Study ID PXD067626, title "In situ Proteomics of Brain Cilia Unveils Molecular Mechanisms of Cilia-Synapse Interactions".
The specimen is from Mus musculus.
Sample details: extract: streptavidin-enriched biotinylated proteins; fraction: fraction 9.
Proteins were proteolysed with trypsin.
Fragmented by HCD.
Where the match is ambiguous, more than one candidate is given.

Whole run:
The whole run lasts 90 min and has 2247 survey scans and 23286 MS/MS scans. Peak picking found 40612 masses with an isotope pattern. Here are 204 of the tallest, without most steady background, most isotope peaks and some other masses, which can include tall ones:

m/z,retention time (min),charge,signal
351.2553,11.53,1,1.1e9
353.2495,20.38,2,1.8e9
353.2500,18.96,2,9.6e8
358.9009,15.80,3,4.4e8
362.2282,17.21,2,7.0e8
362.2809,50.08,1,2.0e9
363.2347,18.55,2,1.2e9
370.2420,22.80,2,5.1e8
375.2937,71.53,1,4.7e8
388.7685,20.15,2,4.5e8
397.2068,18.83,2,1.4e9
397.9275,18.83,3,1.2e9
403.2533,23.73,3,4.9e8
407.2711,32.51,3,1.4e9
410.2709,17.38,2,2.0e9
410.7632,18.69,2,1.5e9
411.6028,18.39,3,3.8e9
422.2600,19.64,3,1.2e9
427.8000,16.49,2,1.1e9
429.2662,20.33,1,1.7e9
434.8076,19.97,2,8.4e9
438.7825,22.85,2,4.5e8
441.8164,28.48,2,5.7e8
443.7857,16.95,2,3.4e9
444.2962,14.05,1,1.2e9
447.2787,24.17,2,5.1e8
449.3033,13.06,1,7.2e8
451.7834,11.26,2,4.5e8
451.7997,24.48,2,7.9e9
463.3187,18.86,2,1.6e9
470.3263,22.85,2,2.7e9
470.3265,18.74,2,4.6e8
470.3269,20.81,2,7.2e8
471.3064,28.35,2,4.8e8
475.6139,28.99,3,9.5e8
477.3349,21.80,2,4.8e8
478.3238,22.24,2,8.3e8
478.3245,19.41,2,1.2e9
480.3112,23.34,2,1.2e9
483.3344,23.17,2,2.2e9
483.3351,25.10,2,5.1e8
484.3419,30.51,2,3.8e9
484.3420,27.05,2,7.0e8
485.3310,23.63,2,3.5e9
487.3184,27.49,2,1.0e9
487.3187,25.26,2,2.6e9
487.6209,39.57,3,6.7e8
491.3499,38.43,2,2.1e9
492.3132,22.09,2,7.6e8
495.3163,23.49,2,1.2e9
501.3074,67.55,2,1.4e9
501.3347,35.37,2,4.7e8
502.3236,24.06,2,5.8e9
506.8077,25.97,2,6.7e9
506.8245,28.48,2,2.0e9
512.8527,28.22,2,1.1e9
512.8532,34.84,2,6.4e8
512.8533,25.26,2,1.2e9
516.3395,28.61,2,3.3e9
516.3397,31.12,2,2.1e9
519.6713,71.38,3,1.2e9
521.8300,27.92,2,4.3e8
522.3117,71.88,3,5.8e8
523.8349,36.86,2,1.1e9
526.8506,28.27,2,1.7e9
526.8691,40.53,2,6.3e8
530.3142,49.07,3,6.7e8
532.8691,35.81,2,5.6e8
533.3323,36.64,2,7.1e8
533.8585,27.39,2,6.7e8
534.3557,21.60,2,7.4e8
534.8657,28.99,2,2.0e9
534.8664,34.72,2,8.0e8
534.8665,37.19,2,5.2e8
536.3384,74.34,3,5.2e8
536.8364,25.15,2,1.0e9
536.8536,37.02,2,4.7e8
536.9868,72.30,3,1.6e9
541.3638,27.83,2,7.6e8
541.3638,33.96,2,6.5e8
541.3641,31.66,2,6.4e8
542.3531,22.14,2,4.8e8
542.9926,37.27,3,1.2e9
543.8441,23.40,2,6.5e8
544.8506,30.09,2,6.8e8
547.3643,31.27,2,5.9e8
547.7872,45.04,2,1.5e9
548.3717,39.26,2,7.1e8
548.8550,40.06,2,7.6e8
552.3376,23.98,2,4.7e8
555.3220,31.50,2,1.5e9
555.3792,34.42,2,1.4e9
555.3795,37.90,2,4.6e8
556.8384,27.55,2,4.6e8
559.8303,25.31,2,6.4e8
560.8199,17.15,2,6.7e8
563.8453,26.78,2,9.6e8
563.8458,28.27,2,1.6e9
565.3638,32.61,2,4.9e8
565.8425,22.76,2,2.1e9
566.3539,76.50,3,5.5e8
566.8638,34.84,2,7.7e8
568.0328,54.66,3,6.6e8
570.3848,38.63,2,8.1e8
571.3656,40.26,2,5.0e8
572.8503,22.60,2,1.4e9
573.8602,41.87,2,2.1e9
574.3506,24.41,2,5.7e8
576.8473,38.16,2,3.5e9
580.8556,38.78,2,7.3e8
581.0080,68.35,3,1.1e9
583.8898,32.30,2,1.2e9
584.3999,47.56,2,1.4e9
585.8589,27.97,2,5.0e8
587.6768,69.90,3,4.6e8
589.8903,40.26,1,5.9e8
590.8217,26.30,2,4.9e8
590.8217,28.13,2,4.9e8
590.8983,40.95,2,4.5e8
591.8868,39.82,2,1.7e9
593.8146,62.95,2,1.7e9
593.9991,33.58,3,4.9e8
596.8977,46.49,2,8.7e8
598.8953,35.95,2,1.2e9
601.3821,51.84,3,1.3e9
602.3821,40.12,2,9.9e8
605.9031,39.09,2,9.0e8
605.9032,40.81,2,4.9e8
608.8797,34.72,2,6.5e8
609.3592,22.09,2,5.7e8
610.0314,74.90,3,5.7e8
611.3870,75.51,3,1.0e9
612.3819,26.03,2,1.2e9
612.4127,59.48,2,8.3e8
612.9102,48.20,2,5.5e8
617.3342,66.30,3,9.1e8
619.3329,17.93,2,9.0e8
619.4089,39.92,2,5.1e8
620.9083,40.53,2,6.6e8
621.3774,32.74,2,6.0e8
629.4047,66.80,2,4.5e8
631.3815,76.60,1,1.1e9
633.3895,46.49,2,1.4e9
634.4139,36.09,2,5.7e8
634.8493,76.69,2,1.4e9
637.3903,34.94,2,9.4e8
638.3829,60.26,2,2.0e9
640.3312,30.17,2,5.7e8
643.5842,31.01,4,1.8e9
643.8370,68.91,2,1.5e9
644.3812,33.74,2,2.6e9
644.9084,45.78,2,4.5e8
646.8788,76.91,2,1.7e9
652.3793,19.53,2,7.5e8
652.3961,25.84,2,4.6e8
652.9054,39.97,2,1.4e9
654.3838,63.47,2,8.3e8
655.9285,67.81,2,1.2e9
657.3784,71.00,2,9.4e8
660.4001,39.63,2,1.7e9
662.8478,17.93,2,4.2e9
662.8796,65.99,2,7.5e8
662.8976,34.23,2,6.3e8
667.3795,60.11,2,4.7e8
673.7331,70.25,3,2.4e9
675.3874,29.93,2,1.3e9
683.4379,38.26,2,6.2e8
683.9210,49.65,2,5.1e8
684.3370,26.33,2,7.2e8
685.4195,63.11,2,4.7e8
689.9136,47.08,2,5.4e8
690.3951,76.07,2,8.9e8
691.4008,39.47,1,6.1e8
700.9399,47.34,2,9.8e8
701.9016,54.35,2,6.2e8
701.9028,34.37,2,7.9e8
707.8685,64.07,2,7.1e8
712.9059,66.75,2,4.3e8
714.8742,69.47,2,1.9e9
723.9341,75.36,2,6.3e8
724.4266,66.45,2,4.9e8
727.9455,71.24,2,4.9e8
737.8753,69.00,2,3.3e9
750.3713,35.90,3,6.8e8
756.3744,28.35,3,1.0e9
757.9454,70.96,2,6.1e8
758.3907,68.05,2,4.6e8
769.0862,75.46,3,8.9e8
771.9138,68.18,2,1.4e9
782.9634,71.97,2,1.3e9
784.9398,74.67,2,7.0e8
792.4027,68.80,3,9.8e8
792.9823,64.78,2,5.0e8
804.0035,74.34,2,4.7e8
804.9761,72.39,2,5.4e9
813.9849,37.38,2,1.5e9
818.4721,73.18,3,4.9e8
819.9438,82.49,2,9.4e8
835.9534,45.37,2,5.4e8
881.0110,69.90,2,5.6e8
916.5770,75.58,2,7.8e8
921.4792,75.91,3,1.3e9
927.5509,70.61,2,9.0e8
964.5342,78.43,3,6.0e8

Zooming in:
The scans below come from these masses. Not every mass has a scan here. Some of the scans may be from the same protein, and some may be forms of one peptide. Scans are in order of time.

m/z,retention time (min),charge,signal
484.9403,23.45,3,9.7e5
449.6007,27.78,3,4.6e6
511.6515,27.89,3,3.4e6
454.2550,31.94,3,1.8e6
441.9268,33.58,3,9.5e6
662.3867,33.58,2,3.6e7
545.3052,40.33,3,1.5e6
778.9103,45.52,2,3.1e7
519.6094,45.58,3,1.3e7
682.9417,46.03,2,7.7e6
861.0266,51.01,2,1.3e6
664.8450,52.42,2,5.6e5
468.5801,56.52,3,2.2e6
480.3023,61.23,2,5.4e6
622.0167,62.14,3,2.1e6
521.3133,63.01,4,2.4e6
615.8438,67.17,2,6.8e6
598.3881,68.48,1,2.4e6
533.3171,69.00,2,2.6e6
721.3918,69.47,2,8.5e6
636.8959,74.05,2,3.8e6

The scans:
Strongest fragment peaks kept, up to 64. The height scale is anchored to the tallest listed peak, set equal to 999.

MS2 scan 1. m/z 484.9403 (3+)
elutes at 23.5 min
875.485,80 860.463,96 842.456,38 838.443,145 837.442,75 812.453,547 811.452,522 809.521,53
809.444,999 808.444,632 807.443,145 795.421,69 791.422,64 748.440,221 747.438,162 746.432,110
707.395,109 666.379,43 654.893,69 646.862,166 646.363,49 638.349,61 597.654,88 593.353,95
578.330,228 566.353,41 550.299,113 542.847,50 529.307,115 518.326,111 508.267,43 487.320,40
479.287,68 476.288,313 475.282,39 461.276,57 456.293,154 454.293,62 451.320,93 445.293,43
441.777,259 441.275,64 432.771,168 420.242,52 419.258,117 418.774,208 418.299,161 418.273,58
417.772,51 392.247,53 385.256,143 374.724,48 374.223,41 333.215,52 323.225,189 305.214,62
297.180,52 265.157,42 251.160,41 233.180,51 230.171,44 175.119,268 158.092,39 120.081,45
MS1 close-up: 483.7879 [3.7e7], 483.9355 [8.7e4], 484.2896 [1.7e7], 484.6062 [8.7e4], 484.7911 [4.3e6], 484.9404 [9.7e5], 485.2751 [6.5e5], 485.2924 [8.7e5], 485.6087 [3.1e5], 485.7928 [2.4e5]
Fragment ions: 175.119 is y1 +R; 385.256 is y3 +PL; 456.293 is y4 +A; 593.353 is y5 +H; 297.180 is y5++; 707.395 is y6 +N; 875.485 is y8 +PA; 418.299 is b1 +(+304.21)-L; 578.330 is b2 +C(+57.02); 860.463 is b5 +PAN; 158.092 is y1-NH3; 842.456 is b5-H2O; 305.214 is intact tag
Peptide candidates: {"(+304.21)-LC(+57.02)PANHAPLR": 0.99}
From: Catenin beta-1 (Ctnnb1, Q02248)

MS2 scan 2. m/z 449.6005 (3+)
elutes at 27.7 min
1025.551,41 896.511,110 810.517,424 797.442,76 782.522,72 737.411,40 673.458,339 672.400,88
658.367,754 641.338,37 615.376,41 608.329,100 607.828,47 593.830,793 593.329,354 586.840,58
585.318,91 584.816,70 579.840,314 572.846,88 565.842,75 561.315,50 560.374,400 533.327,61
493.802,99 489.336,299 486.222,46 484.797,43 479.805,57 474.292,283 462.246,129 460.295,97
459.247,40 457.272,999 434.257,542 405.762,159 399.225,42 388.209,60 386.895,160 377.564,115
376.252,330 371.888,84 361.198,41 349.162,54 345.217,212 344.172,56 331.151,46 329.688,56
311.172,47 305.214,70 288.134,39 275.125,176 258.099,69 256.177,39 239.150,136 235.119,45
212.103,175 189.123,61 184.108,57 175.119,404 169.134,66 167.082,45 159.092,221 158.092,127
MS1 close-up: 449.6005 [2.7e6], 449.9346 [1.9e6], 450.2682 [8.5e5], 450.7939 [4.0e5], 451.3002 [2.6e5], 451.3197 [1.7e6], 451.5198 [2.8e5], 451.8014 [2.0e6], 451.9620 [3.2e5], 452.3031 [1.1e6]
Fragment ions: 175.119 is y1 +R; 361.198 is y2 +W; 462.246 is y3 +T; 561.315 is y4 +V; 658.367 is y5 +P; 329.688 is y5++; 457.272 is y7++ +VR; 434.257 is b1 +(+304.21)-E; 533.327 is b2 +V; 345.217 is b3++ +R; 493.802 is b6++ +PVT; 586.840 is b7++ +W; 158.092 is y1-NH3; 344.172 is y2-NH3; 641.338 is y5-NH3; 797.442 is y6-NH3; 399.225 is y6-NH3++; 896.511 is y7-NH3; 672.400 is b3-NH3; 484.797 is b6-H2O++; 256.177 is VR internal; 288.134 is TW internal; 159.092 is immonium W; 305.214 is intact tag
Peptide candidates: {"(+304.21)-EVRPVTWR": 0.99}
From: TBC1 domain family, member 22B (Tbc1d22b, Q80VE5)

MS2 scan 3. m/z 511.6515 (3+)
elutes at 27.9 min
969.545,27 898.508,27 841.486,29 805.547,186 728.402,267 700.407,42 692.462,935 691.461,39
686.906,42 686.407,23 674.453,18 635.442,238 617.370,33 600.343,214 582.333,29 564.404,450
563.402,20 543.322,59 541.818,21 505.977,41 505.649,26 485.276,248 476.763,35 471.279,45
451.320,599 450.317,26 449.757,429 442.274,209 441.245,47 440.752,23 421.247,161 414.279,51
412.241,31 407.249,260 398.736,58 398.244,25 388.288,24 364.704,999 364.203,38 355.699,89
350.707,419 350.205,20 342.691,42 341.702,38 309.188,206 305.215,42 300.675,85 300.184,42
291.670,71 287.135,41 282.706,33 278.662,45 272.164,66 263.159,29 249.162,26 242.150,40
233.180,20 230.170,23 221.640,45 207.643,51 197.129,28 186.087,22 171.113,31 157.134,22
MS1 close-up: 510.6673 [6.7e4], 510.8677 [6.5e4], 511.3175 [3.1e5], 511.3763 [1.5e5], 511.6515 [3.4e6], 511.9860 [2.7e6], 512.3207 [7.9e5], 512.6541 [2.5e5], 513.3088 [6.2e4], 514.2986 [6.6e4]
Fragment ions: 451.320 is y1 +K(+304.21); 564.404 is y2 +L; 282.706 is y2++; 635.442 is y3 +A; 692.462 is y4 +G; 805.547 is y5 +I; 442.274 is b1 +(+304.21)-H; 221.640 is b1++; 543.322 is b2 +T; 272.164 is b2++; 600.343 is b3 +G; 300.675 is b3++; 728.402 is b4 +Q; 364.704 is b4++; 841.486 is b5 +I; 421.247 is b5++; 898.508 is b6 +G; 449.757 is b6++; 969.545 is b7 +A; 485.276 is b7++; 541.818 is b8++ +L; 674.453 is y4-H2O; 263.159 is b2-H2O++; 582.333 is b3-H2O; 291.670 is b3-H2O++; 355.699 is b4-H2O++; 412.241 is b5-H2O++; 440.752 is b6-H2O++; 441.245 is b6-NH3++; 476.763 is b7-NH3++; 414.279 is a1; 700.407 is a4; 505.649 is prec-H2O+++; 505.977 is prec-NH3+++; 171.113 is IG internal; 186.087 is GQ internal; 242.150 is QI internal; 287.135 is TGQ internal; 305.215 is intact tag
Peptide candidates: {"(+304.21)-HTGQIGALK(+304.21)": 0.99}
From: Threonine--tRNA ligase, mitochondrial (Tars2, Q3UQ84)

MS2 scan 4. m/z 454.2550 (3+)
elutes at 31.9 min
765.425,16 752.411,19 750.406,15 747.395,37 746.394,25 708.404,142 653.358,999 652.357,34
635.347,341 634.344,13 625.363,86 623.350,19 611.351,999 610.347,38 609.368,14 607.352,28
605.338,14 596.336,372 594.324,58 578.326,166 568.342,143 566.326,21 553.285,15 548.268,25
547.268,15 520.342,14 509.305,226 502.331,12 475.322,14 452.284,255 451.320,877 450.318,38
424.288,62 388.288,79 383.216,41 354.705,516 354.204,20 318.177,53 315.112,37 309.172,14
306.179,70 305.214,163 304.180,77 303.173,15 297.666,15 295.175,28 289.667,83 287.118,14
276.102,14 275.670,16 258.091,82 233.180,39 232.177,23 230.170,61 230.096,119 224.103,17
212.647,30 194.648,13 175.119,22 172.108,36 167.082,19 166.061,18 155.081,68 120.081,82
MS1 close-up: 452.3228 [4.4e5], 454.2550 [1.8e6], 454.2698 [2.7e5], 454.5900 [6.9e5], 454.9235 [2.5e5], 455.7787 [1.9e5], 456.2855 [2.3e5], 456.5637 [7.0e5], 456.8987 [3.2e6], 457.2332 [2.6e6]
Fragment ions: 451.320 is y1 +K(+304.21); 611.351 is y2 +C(+57.02); 306.179 is y2++; 708.404 is y3 +P; 354.705 is y3++; 765.425 is y4 +G; 383.216 is y4++; 452.284 is b1 +(+304.21)-F; 509.305 is b2 +G; 596.336 is b3 +S; 653.358 is b4 +G; 750.406 is b5 +P; 594.324 is y2-NH3; 297.666 is y2-NH3++; 578.326 is b3-H2O; 635.347 is b4-H2O; 424.288 is a1; 568.342 is a3; 625.363 is a4; 155.081 is GP internal; 230.096 is PC(+57.02)-CO internal; 258.091 is PC(+57.02) internal; 315.112 is GPC(+57.02) internal; 120.081 is immonium F; 305.214 is intact tag
Peptide candidates: {"(+304.21)-FGSGPC(+57.02)K(+304.21)": 0.98}
From: Adipocyte plasma membrane-associated protein (Apmap, Q9D7N9)

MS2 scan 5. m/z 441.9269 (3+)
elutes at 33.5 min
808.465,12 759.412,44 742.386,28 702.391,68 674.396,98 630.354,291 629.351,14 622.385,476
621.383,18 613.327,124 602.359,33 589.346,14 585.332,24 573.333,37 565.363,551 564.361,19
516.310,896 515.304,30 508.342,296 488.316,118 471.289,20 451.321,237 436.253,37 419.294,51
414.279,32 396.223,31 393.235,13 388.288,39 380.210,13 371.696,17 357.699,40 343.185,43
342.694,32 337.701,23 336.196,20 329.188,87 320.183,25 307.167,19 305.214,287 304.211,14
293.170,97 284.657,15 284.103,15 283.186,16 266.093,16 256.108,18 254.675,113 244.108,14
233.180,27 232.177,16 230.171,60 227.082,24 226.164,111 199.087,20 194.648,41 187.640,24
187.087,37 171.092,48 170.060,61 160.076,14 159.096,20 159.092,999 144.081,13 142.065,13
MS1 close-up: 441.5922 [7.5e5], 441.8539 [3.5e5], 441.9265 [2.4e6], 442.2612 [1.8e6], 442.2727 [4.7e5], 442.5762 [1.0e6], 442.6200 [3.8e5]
Fragment ions: 451.321 is y1 +K(+304.21); 226.164 is y1++; 508.342 is y2 +G; 254.675 is y2++; 565.363 is y3 +G; 283.186 is y3++; 622.385 is y4 +G; 808.465 is y5 +W; 516.310 is b2 +(+304.21)-PN; 702.391 is b3 +W; 759.412 is b4 +G; 396.223 is y5-NH3++; 742.386 is b4-NH3; 488.316 is a2; 674.396 is a3; 436.253 is prec-NH3+++; 244.108 is WG internal; 159.092 is immonium W; 305.214 is intact tag
Peptide candidates: {"(+304.21)-PNWGGGK(+304.21)": 0.95}
From: Cysteine and glycine-rich protein 1 (Csrp1, P97315)

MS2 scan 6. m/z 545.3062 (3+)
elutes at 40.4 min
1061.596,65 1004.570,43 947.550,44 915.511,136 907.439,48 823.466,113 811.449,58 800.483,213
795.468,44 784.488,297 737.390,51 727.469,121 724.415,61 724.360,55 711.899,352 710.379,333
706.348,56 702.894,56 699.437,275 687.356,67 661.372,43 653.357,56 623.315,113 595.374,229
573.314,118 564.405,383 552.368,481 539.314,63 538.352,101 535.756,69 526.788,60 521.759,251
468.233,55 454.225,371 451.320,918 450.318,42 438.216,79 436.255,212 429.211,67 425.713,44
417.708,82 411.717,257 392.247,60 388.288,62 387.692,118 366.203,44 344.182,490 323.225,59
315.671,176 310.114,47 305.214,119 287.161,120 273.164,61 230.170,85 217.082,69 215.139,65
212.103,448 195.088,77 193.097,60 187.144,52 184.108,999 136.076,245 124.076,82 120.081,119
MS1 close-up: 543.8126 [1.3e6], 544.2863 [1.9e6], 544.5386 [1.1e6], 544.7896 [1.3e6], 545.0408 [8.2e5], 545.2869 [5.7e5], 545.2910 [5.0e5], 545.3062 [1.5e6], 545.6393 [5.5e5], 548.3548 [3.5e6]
Fragment ions: 451.320 is y1 +K(+304.21); 564.405 is y2 +L; 727.469 is y3 +Y; 784.488 is y4 +G; 947.550 is y5 +Y; 1004.570 is y6 +G; 1061.596 is y7 +G; 436.255 is b1 +(+304.21)-M; 573.314 is b2 +H; 287.161 is b2++; 315.671 is b3++ +G; 687.356 is b4 +G; 344.182 is b4++; 425.713 is b5++ +Y; 907.439 is b6 +G; 454.225 is b6++; 535.756 is b7++ +Y; 136.076 is immonium Y; 305.214 is intact tag
Peptide candidates: {"(+304.21)-MHGGYGYLK(+304.21)": 0.99}
From: Isobutyryl-CoA dehydrogenase, mitochondrial (Acad8, Q9D7B6)

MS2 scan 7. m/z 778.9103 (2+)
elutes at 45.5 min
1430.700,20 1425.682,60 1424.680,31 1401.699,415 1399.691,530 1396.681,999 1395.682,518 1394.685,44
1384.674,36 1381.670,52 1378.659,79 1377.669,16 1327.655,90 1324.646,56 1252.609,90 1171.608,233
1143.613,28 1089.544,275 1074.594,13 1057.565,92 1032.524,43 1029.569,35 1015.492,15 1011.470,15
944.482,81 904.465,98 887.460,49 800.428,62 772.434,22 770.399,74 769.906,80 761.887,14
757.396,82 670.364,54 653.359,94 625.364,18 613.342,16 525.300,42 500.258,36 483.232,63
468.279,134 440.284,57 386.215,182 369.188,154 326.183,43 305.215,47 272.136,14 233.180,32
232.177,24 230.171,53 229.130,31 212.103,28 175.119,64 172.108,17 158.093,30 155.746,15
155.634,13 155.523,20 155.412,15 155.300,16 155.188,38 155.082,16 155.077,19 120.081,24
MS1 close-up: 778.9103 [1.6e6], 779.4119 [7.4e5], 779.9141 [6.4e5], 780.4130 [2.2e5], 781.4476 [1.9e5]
Fragment ions: 175.119 is y1 +R; 386.215 is y4 +PGG; 500.258 is y5 +N; 613.342 is y6 +L; 670.364 is y7 +G; 757.396 is y8 +S; 904.465 is y9 +F; 1032.524 is y10 +Q; 1089.544 is y11 +G; 468.279 is b1 +(+304.21)-Y; 525.300 is b2 +G; 653.359 is b3 +Q; 800.428 is b4 +F; 887.460 is b5 +S; 944.482 is b6 +G; 1057.565 is b7 +L; 1171.608 is b8 +N; 158.093 is y1-NH3; 272.136 is y3-NH3; 369.188 is y4-NH3; 483.232 is y5-NH3; 1015.492 is y10-NH3; 440.284 is a1; 625.364 is a3; 772.434 is a4; 1029.569 is a7; 1143.613 is a8; 769.906 is prec-H2O++; 770.399 is prec-NH3++; 212.103 is PGG internal; 120.081 is immonium F; 305.215 is intact tag
Peptide candidates: {"(+304.21)-YGQFSGLNPGGR": 0.99}
From: Serine/threonine-protein phosphatase PP1-alpha catalytic subunit (Ppp1ca, P62137)

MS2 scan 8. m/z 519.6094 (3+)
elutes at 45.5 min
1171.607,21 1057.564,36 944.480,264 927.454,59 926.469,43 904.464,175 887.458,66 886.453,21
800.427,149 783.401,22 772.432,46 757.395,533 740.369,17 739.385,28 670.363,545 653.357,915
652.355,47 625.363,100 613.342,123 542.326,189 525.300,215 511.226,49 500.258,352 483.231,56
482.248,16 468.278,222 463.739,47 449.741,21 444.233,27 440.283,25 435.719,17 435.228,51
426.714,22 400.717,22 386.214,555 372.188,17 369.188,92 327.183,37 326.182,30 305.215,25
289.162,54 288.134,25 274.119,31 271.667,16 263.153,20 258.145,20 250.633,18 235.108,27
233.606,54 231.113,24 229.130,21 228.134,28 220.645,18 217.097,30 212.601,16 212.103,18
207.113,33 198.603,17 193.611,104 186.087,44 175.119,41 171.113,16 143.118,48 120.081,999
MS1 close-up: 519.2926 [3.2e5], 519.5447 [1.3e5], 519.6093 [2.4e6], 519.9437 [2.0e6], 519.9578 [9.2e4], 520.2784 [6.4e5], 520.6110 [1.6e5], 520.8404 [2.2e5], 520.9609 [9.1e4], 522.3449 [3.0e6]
Same neutral mass as scan 7, in a different charge state and at about the same time. Recurring here: scan 7's b8, y1, y4, y5, y6, y7, y8 and y9.
Fragment ions: 175.119 is y1 +R; 289.162 is y3 +GG; 386.214 is y4 +P; 193.611 is y4++; 500.258 is y5 +N; 250.633 is y5++; 613.342 is y6 +L; 670.363 is y7 +G; 757.395 is y8 +S; 904.464 is y9 +F; 468.278 is b1 +(+304.21)-Y; 525.300 is b2 +G; 653.357 is b3 +Q; 800.427 is b4 +F; 887.458 is b5 +S; 944.480 is b6 +G; 1057.564 is b7 +L; 1171.607 is b8 +N; 369.188 is y4-NH3; 483.231 is y5-NH3; 739.385 is y8-H2O; 740.369 is y8-NH3; 886.453 is y9-H2O; 783.401 is b4-NH3; 926.469 is b6-H2O; 927.454 is b6-NH3; 440.283 is a1; 625.363 is a3; 772.432 is a4; 143.118 is GL-CO internal; 171.113 is GL internal; 186.087 is GQ internal; 207.113 is FS-CO internal; 212.103 is NP internal; 217.097 is FS-H2O internal; 228.134 is LN internal; 235.108 is FS internal; 258.145 is SGL internal; 372.188 is SGLN internal; 120.081 is immonium F; 305.215 is intact tag
Peptide candidates: {"(+304.21)-YGQFSGLNPGGR": 0.99}
From: Serine/threonine-protein phosphatase PP1-alpha catalytic subunit (Ppp1ca, P62137)

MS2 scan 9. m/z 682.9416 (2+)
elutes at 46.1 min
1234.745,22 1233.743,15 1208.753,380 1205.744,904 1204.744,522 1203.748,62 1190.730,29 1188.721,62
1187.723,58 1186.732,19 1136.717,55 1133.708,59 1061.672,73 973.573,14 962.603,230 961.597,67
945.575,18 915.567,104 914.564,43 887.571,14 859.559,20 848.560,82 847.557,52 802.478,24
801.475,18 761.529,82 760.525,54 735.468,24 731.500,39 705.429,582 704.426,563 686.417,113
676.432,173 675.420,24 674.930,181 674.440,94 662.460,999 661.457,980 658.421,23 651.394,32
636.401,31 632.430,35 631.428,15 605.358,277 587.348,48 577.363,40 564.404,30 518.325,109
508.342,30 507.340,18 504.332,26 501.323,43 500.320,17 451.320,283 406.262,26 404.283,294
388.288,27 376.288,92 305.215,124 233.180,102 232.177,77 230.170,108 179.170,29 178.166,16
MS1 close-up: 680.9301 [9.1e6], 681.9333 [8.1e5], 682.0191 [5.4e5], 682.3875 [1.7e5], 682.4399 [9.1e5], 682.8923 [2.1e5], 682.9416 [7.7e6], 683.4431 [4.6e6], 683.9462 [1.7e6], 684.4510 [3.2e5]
Fragment ions: 451.320 is y1 +K(+304.21); 564.404 is y2 +L; 661.457 is y3 +P; 760.525 is y4 +V; 847.557 is y5 +S; 961.597 is y6 +N; 404.283 is b1 +(+304.21)-V; 518.325 is b2 +N; 605.358 is b3 +S; 704.426 is b4 +V; 801.475 is b5 +P; 914.564 is b6 +L; 500.320 is b2-H2O; 587.348 is b3-H2O; 686.417 is b4-H2O; 376.288 is a1; 577.363 is a3; 676.432 is a4; 305.215 is intact tag
Peptide candidates: {"(+304.21)-VNSVPLK(+304.21)": 0.99}
From: TBC1 domain family, member 22B (Tbc1d22b, Q80VE5)

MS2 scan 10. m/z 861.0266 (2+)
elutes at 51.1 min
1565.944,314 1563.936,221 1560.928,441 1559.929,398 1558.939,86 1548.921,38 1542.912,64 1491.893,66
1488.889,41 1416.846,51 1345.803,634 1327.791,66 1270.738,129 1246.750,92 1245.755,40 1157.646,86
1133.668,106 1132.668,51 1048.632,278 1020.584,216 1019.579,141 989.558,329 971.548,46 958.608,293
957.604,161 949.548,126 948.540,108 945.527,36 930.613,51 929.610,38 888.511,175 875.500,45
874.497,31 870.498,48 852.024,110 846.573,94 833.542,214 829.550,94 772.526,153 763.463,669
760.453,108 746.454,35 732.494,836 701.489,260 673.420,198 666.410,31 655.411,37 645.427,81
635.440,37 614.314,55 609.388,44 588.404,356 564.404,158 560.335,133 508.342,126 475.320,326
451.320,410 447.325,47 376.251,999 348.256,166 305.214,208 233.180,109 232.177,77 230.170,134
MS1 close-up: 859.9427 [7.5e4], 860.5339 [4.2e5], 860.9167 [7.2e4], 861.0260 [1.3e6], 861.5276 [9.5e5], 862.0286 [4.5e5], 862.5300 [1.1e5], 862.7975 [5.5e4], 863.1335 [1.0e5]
Fragment ions: 451.320 is y1 +K(+304.21); 564.404 is y2 +L; 635.440 is y3 +A; 732.494 is y4 +P; 833.542 is y5 +T; 1048.632 is y7 +SQ; 1345.803 is y10 +PSI; 376.251 is b1 +(+304.21)-A; 560.335 is b3 +PS; 673.420 is b4 +I; 760.453 is b5 +S; 888.511 is b6 +Q; 989.558 is b7 +T; 1157.646 is b9 +PA; 1270.738 is b10 +L; 1327.791 is y10-H2O; 655.411 is b4-H2O; 870.498 is b6-H2O; 971.548 is b7-H2O; 348.256 is a1; 645.427 is a4; 852.024 is prec-H2O++; 614.314 is PSISQT internal; 305.214 is intact tag
Peptide candidates: {"(+304.21)-APSISQTPALK(+304.21)": 0.99}
From: Phospholipase DDHD1 (Ddhd1, Q80YA3)

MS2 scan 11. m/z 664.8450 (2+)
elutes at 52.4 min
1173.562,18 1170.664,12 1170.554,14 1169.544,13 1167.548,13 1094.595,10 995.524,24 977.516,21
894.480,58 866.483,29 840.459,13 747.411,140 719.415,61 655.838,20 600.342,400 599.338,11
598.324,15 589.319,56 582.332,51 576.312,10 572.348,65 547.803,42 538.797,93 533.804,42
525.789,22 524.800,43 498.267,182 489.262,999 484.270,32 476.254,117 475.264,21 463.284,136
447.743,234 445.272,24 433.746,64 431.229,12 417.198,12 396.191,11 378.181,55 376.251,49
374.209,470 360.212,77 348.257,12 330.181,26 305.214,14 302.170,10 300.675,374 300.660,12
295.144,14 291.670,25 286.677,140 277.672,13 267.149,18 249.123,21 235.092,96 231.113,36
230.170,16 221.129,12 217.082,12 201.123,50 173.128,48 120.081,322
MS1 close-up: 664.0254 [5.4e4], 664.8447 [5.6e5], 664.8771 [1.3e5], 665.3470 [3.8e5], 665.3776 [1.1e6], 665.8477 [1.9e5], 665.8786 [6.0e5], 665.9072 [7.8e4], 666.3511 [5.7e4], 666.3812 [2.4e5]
Fragment ions: 235.092 is y2 +TD; 376.251 is b1 +(+304.21)-A; 463.284 is b2 +S; 600.342 is b3 +H; 747.411 is b4 +F; 374.209 is b4++; 894.480 is b5 +F; 447.743 is b5++; 995.524 is b6 +T; 498.267 is b6++; 1094.595 is b7 +V; 547.803 is b7++; 598.324 is b8++ +T; 217.082 is y2-H2O; 417.198 is y4-H2O; 445.272 is b2-H2O; 582.332 is b3-H2O; 977.516 is b6-H2O; 489.262 is b6-H2O++; 538.797 is b7-H2O++; 589.319 is b8-H2O++; 348.257 is a1; 572.348 is a3; 719.415 is a4; 866.483 is a5; 655.838 is prec-H2O++; 173.128 is TV-CO internal; 201.123 is TV internal; 221.129 is FT-CO internal; 231.113 is FT-H2O internal; 249.123 is FT internal; 267.149 is FF-CO internal; 295.144 is FF internal; 302.170 is TVT internal; 378.181 is FFT-H2O internal; 396.191 is FFT internal; 120.081 is immonium F; 305.214 is intact tag
Peptide candidates: {"(+304.21)-ASHFFTVTD": 0.99}
From: Sideroflexin-1 (Sfxn1, Q99JR1)

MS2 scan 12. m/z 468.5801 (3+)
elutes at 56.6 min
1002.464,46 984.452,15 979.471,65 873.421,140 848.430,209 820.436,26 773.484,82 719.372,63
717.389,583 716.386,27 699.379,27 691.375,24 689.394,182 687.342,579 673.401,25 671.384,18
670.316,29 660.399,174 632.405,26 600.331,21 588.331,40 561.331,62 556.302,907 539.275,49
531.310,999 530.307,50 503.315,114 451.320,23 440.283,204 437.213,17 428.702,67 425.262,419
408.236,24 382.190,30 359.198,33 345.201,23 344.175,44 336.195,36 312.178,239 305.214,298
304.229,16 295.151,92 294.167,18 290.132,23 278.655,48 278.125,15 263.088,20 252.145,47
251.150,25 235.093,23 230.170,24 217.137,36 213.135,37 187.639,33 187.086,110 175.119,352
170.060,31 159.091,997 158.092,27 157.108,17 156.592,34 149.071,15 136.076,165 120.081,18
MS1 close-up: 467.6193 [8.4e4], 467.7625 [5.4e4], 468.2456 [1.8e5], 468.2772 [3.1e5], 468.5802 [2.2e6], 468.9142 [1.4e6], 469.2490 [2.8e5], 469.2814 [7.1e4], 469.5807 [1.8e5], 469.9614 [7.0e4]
Fragment ions: 175.119 is y1 +R; 312.178 is y2 +H; 156.592 is y2++; 425.262 is y3 +I; 213.135 is y3++; 556.302 is y4 +M; 278.655 is y4++; 687.342 is y5 +M; 344.175 is y5++; 873.421 is y6 +W; 437.213 is y6++; 1002.464 is y7 +E; 531.310 is b2 +(+304.21)-PE; 717.389 is b3 +W; 848.430 is b4 +M; 979.471 is b5 +M; 157.108 is y1-H2O; 158.092 is y1-NH3; 294.167 is y2-H2O; 295.151 is y2-NH3; 408.236 is y3-NH3; 539.275 is y4-NH3; 670.316 is y5-NH3; 428.702 is y6-NH3++; 984.452 is y7-H2O; 699.379 is b3-H2O; 503.315 is a2; 689.394 is a3; 820.436 is a4; 235.093 is MM-CO internal; 251.150 is IH internal; 263.088 is MM internal; 382.190 is MIH internal; 159.091 is immonium W; 305.214 is intact tag
Peptide candidates: {"(+304.21)-PEWMMIHR": 0.99}
From: Chromodomain-helicase-DNA-binding protein 4 (Chd4, Q6PDQ2)

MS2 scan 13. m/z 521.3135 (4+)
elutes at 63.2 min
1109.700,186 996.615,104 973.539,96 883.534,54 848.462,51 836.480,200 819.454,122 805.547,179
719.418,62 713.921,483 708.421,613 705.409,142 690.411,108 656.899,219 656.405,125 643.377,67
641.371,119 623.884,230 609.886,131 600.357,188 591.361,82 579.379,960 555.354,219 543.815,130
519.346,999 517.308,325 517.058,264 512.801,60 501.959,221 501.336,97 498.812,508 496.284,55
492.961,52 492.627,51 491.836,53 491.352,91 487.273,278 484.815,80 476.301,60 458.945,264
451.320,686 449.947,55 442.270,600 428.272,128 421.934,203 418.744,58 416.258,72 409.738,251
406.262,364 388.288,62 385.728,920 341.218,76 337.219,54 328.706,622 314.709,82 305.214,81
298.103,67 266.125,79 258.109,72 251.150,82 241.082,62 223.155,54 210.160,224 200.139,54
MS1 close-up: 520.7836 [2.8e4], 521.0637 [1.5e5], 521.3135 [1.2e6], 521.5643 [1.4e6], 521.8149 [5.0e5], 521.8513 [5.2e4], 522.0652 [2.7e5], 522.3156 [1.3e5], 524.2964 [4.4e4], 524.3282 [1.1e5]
Fragment ions: 451.320 is y1 +K(+304.21); 579.379 is y3 +GA; 708.421 is y4 +E; 836.480 is y5 +Q; 418.744 is y5++; 973.539 is y6 +H; 487.273 is y6++; 543.815 is y7++ +L; 600.357 is y8++ +L; 656.899 is y9++ +L; 713.921 is y10++ +N; 406.262 is b1 +(+304.21)-T; 519.346 is b2 +L; 656.405 is b3 +H; 328.706 is b3++; 385.728 is b4++ +N; 883.534 is b5 +L; 442.270 is b5++; 996.615 is b6 +L; 498.812 is b6++; 1109.700 is b7 +L; 555.354 is b7++; 623.884 is b8++ +H; 416.258 is b8+++; 458.945 is b9+++ +Q; 501.959 is b10+++ +E; 690.411 is y4-H2O; 819.454 is y5-NH3; 409.738 is y5-H2O++; 705.409 is y10-NH3++; 501.336 is b2-H2O; 491.352 is a2; 517.058 is prec-NH3++++; 223.155 is LH-CO internal; 251.150 is LH internal; 258.109 is QE internal; 266.125 is HQ internal; 341.218 is NLL internal; 305.214 is intact tag; 517.308 is prec-NH3++++ M+1
Peptide candidates: {"(+304.21)-TLHNLLLHQEGAK(+304.21)": 0.99}
From: Catenin beta-1 (Ctnnb1, Q02248)

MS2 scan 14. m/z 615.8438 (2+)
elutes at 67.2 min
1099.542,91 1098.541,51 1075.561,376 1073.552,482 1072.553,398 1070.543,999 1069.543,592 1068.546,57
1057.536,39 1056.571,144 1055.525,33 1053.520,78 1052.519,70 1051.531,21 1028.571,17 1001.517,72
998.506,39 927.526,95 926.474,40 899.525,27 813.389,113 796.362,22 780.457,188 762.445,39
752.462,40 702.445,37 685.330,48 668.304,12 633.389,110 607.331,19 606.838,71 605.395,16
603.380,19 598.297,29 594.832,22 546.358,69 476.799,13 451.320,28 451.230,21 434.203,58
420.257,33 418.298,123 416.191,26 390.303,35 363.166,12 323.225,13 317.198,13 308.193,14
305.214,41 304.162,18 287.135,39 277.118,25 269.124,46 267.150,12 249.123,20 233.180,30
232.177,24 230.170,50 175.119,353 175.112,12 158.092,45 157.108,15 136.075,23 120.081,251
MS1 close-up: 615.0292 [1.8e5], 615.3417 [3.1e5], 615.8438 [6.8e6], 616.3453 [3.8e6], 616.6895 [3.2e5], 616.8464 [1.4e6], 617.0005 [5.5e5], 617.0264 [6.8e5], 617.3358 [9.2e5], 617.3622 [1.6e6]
Fragment ions: 175.119 is y1 +R; 304.162 is y2 +E; 451.230 is y3 +F; 598.297 is y4 +F; 685.330 is y5 +S; 813.389 is y6 +Q; 418.298 is b1 +(+304.21)-L; 546.358 is b2 +Q; 633.389 is b3 +S; 780.457 is b4 +F; 927.526 is b5 +F; 1056.571 is b6 +E; 157.108 is y1-H2O; 158.092 is y1-NH3; 287.135 is y2-NH3; 434.203 is y3-NH3; 668.304 is y5-NH3; 796.362 is y6-NH3; 762.445 is b4-H2O; 390.303 is a1; 605.395 is a3; 752.462 is a4; 899.525 is a5; 1028.571 is a6; 606.838 is prec-H2O++; 607.331 is prec-NH3++; 363.166 is QSF internal; 120.081 is immonium F; 305.214 is intact tag
Peptide candidates: {"(+304.21)-LQSFFER": 0.99}
From: Ganglioside-induced differentiation-associated protein 1-like 1 (Gdap1l1, Q8VE33)

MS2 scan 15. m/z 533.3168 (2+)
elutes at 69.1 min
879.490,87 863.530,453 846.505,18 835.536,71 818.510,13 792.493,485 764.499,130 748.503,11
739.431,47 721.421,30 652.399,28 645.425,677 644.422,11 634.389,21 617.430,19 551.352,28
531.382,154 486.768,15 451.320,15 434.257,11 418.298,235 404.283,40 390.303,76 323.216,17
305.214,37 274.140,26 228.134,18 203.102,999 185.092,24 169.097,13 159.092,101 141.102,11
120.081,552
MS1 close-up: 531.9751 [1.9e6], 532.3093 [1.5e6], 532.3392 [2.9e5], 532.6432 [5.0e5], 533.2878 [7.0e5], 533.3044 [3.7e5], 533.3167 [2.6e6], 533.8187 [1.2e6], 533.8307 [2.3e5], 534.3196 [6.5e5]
Fragment ions: 203.102 is y2 +PS; 274.140 is y3 +A; 418.298 is b1 +(+304.21)-I; 531.382 is b2 +I; 645.425 is b3 +N; 792.493 is b4 +F; 863.530 is b5 +A; 185.092 is y2-H2O; 846.505 is b5-NH3; 390.303 is a1; 617.430 is a3; 764.499 is a4; 835.536 is a5; 141.102 is AP-CO internal; 169.097 is AP internal; 228.134 is IN internal; 120.081 is immonium F; 305.214 is intact tag
Peptide candidates: {"(+304.21)-IINFAPS": 0.95}
From: Importin-8 (Ipo8, Q7TMY7)

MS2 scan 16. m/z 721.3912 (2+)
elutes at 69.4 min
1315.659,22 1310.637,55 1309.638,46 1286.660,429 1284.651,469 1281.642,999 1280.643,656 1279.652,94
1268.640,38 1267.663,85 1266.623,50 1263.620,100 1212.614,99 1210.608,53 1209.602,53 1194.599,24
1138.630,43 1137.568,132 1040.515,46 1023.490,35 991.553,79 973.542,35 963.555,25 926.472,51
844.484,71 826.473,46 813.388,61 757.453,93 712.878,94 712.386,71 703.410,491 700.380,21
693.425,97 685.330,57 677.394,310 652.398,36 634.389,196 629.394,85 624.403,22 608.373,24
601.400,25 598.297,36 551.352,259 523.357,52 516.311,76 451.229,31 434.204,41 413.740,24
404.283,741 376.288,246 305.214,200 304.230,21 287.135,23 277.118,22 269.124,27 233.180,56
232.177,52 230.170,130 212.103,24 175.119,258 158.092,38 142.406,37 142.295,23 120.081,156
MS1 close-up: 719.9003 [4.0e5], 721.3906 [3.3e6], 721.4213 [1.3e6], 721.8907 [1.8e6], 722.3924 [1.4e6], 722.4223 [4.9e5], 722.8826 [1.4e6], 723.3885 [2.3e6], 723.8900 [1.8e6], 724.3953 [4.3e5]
Relative to scan 14, this peptide measures about 211.09 Da heavier. The peaks in common include scan 14's y1, y3, y4, y5 and y6. Moved by the same mass: scan 14's b1 to 629.394 (b3 here), b2 to 757.453 (b4 here), b3 to 844.484 (b5 here), b4 to 991.553 (b6 here), b5 to 1138.630 (b7 here).
Fragment ions: 175.119 is y1 +R; 451.229 is y3 +FE; 598.297 is y4 +F; 685.330 is y5 +S; 813.388 is y6 +Q; 926.472 is y7 +L; 1040.515 is y8 +N; 516.311 is b2 +(+304.21)-PN; 629.394 is b3 +L; 757.453 is b4 +Q; 844.484 is b5 +S; 991.553 is b6 +F; 1138.630 is b7 +F; 1267.663 is b8 +E; 158.092 is y1-NH3; 287.135 is y2-NH3; 434.204 is y3-NH3; 1023.490 is y8-NH3; 826.473 is b5-H2O; 973.542 is b6-H2O; 601.400 is a3; 963.555 is a6; 712.386 is prec-H2O++; 712.878 is prec-NH3++; 120.081 is immonium F; 305.214 is intact tag
Peptide candidates: {"(+304.21)-PNLQSFFER": 0.99}
From: Ganglioside-induced differentiation-associated protein 1-like 1 (Gdap1l1, Q8VE33)

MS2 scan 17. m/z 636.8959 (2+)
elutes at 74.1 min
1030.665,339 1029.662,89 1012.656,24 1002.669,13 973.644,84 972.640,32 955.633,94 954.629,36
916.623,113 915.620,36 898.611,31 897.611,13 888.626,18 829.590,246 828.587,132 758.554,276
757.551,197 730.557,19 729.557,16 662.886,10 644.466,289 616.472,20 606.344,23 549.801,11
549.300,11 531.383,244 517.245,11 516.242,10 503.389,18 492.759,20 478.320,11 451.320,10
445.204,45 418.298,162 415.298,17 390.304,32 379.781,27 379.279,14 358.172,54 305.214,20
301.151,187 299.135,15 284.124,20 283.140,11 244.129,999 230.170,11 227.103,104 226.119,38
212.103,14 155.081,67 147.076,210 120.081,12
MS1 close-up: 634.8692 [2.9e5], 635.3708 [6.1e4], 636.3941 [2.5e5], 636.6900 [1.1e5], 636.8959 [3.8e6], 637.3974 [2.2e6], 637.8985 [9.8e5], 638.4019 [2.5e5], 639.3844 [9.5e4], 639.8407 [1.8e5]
Fragment ions: 147.076 is y1 +Q; 244.129 is y2 +P; 301.151 is y3 +G; 358.172 is y4 +G; 445.204 is y5 +S; 516.242 is y6 +A; 418.298 is b1 +(+304.21)-L; 531.383 is b2 +I; 644.466 is b3 +I; 757.551 is b4 +L; 828.587 is b5 +A; 915.620 is b6 +S; 972.640 is b7 +G; 1029.662 is b8 +G; 226.119 is y2-H2O; 227.103 is y2-NH3; 283.140 is y3-H2O; 284.124 is y3-NH3; 897.611 is b6-H2O; 954.629 is b7-H2O; 390.304 is a1; 503.389 is a2; 616.472 is a3; 729.557 is a4; 155.081 is GP internal; 212.103 is GGP internal; 299.135 is SGGP internal; 305.214 is intact tag
Peptide candidates: {"(+304.21)-LIILASGGPQ": 0.99}
From: Catenin beta-1 (Ctnnb1, Q02248)

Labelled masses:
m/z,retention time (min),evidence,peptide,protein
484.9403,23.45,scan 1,(+304.21)-LC(+57.02)PANHAPLR,Ctnnb1
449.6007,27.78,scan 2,(+304.21)-EVRPVTWR,Tbc1d22b
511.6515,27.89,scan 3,(+304.21)-HTGQIGALK(+304.21),Tars2
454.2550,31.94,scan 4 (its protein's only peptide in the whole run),(+304.21)-FGSGPC(+57.02)K(+304.21),Apmap (rests on one peptide)
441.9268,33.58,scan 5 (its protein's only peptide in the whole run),(+304.21)-PNWGGGK(+304.21),Csrp1 (rests on one peptide)
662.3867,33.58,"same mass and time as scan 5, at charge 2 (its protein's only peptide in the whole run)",(+304.21)-PNWGGGK(+304.21),Csrp1 (rests on one peptide)
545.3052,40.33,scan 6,(+304.21)-MHGGYGYLK(+304.21),Acad8
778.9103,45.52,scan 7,(+304.21)-YGQFSGLNPGGR,Ppp1ca
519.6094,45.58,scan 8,(+304.21)-YGQFSGLNPGGR,Ppp1ca
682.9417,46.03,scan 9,(+304.21)-VNSVPLK(+304.21),Tbc1d22b
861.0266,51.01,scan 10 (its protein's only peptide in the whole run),(+304.21)-APSISQTPALK(+304.21),Ddhd1 (rests on one peptide)
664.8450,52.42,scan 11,(+304.21)-ASHFFTVTD,Sfxn1
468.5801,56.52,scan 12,(+304.21)-PEWMMIHR,Chd4
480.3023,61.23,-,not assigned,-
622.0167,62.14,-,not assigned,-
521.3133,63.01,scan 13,(+304.21)-TLHNLLLHQEGAK(+304.21),Ctnnb1
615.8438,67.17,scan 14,(+304.21)-LQSFFER,Gdap1l1
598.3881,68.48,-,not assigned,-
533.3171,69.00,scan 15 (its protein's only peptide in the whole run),(+304.21)-IINFAPS,Ipo8 (rests on one peptide)
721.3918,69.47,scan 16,(+304.21)-PNLQSFFER,Gdap1l1
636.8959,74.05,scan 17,(+304.21)-LIILASGGPQ,Ctnnb1

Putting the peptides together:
- Scans 1, 13 and 17: 3 peptides of Catenin beta-1 (Ctnnb1, Q02248). These scans cover residues 258-270, 313-322 and 519-528 of its 781 residues.
- Scans 2 and 9: 2 peptides of TBC1 domain family, member 22B (Tbc1d22b, Q80VE5). These scans cover residues 46-52 and 214-221 of its 505 residues.
- Scans 14 and 16: 2 peptides of Ganglioside-induced differentiation-associated protein 1-like 1 (Gdap1l1, Q8VE33). These scans cover residues 299-307 of its 370 residues.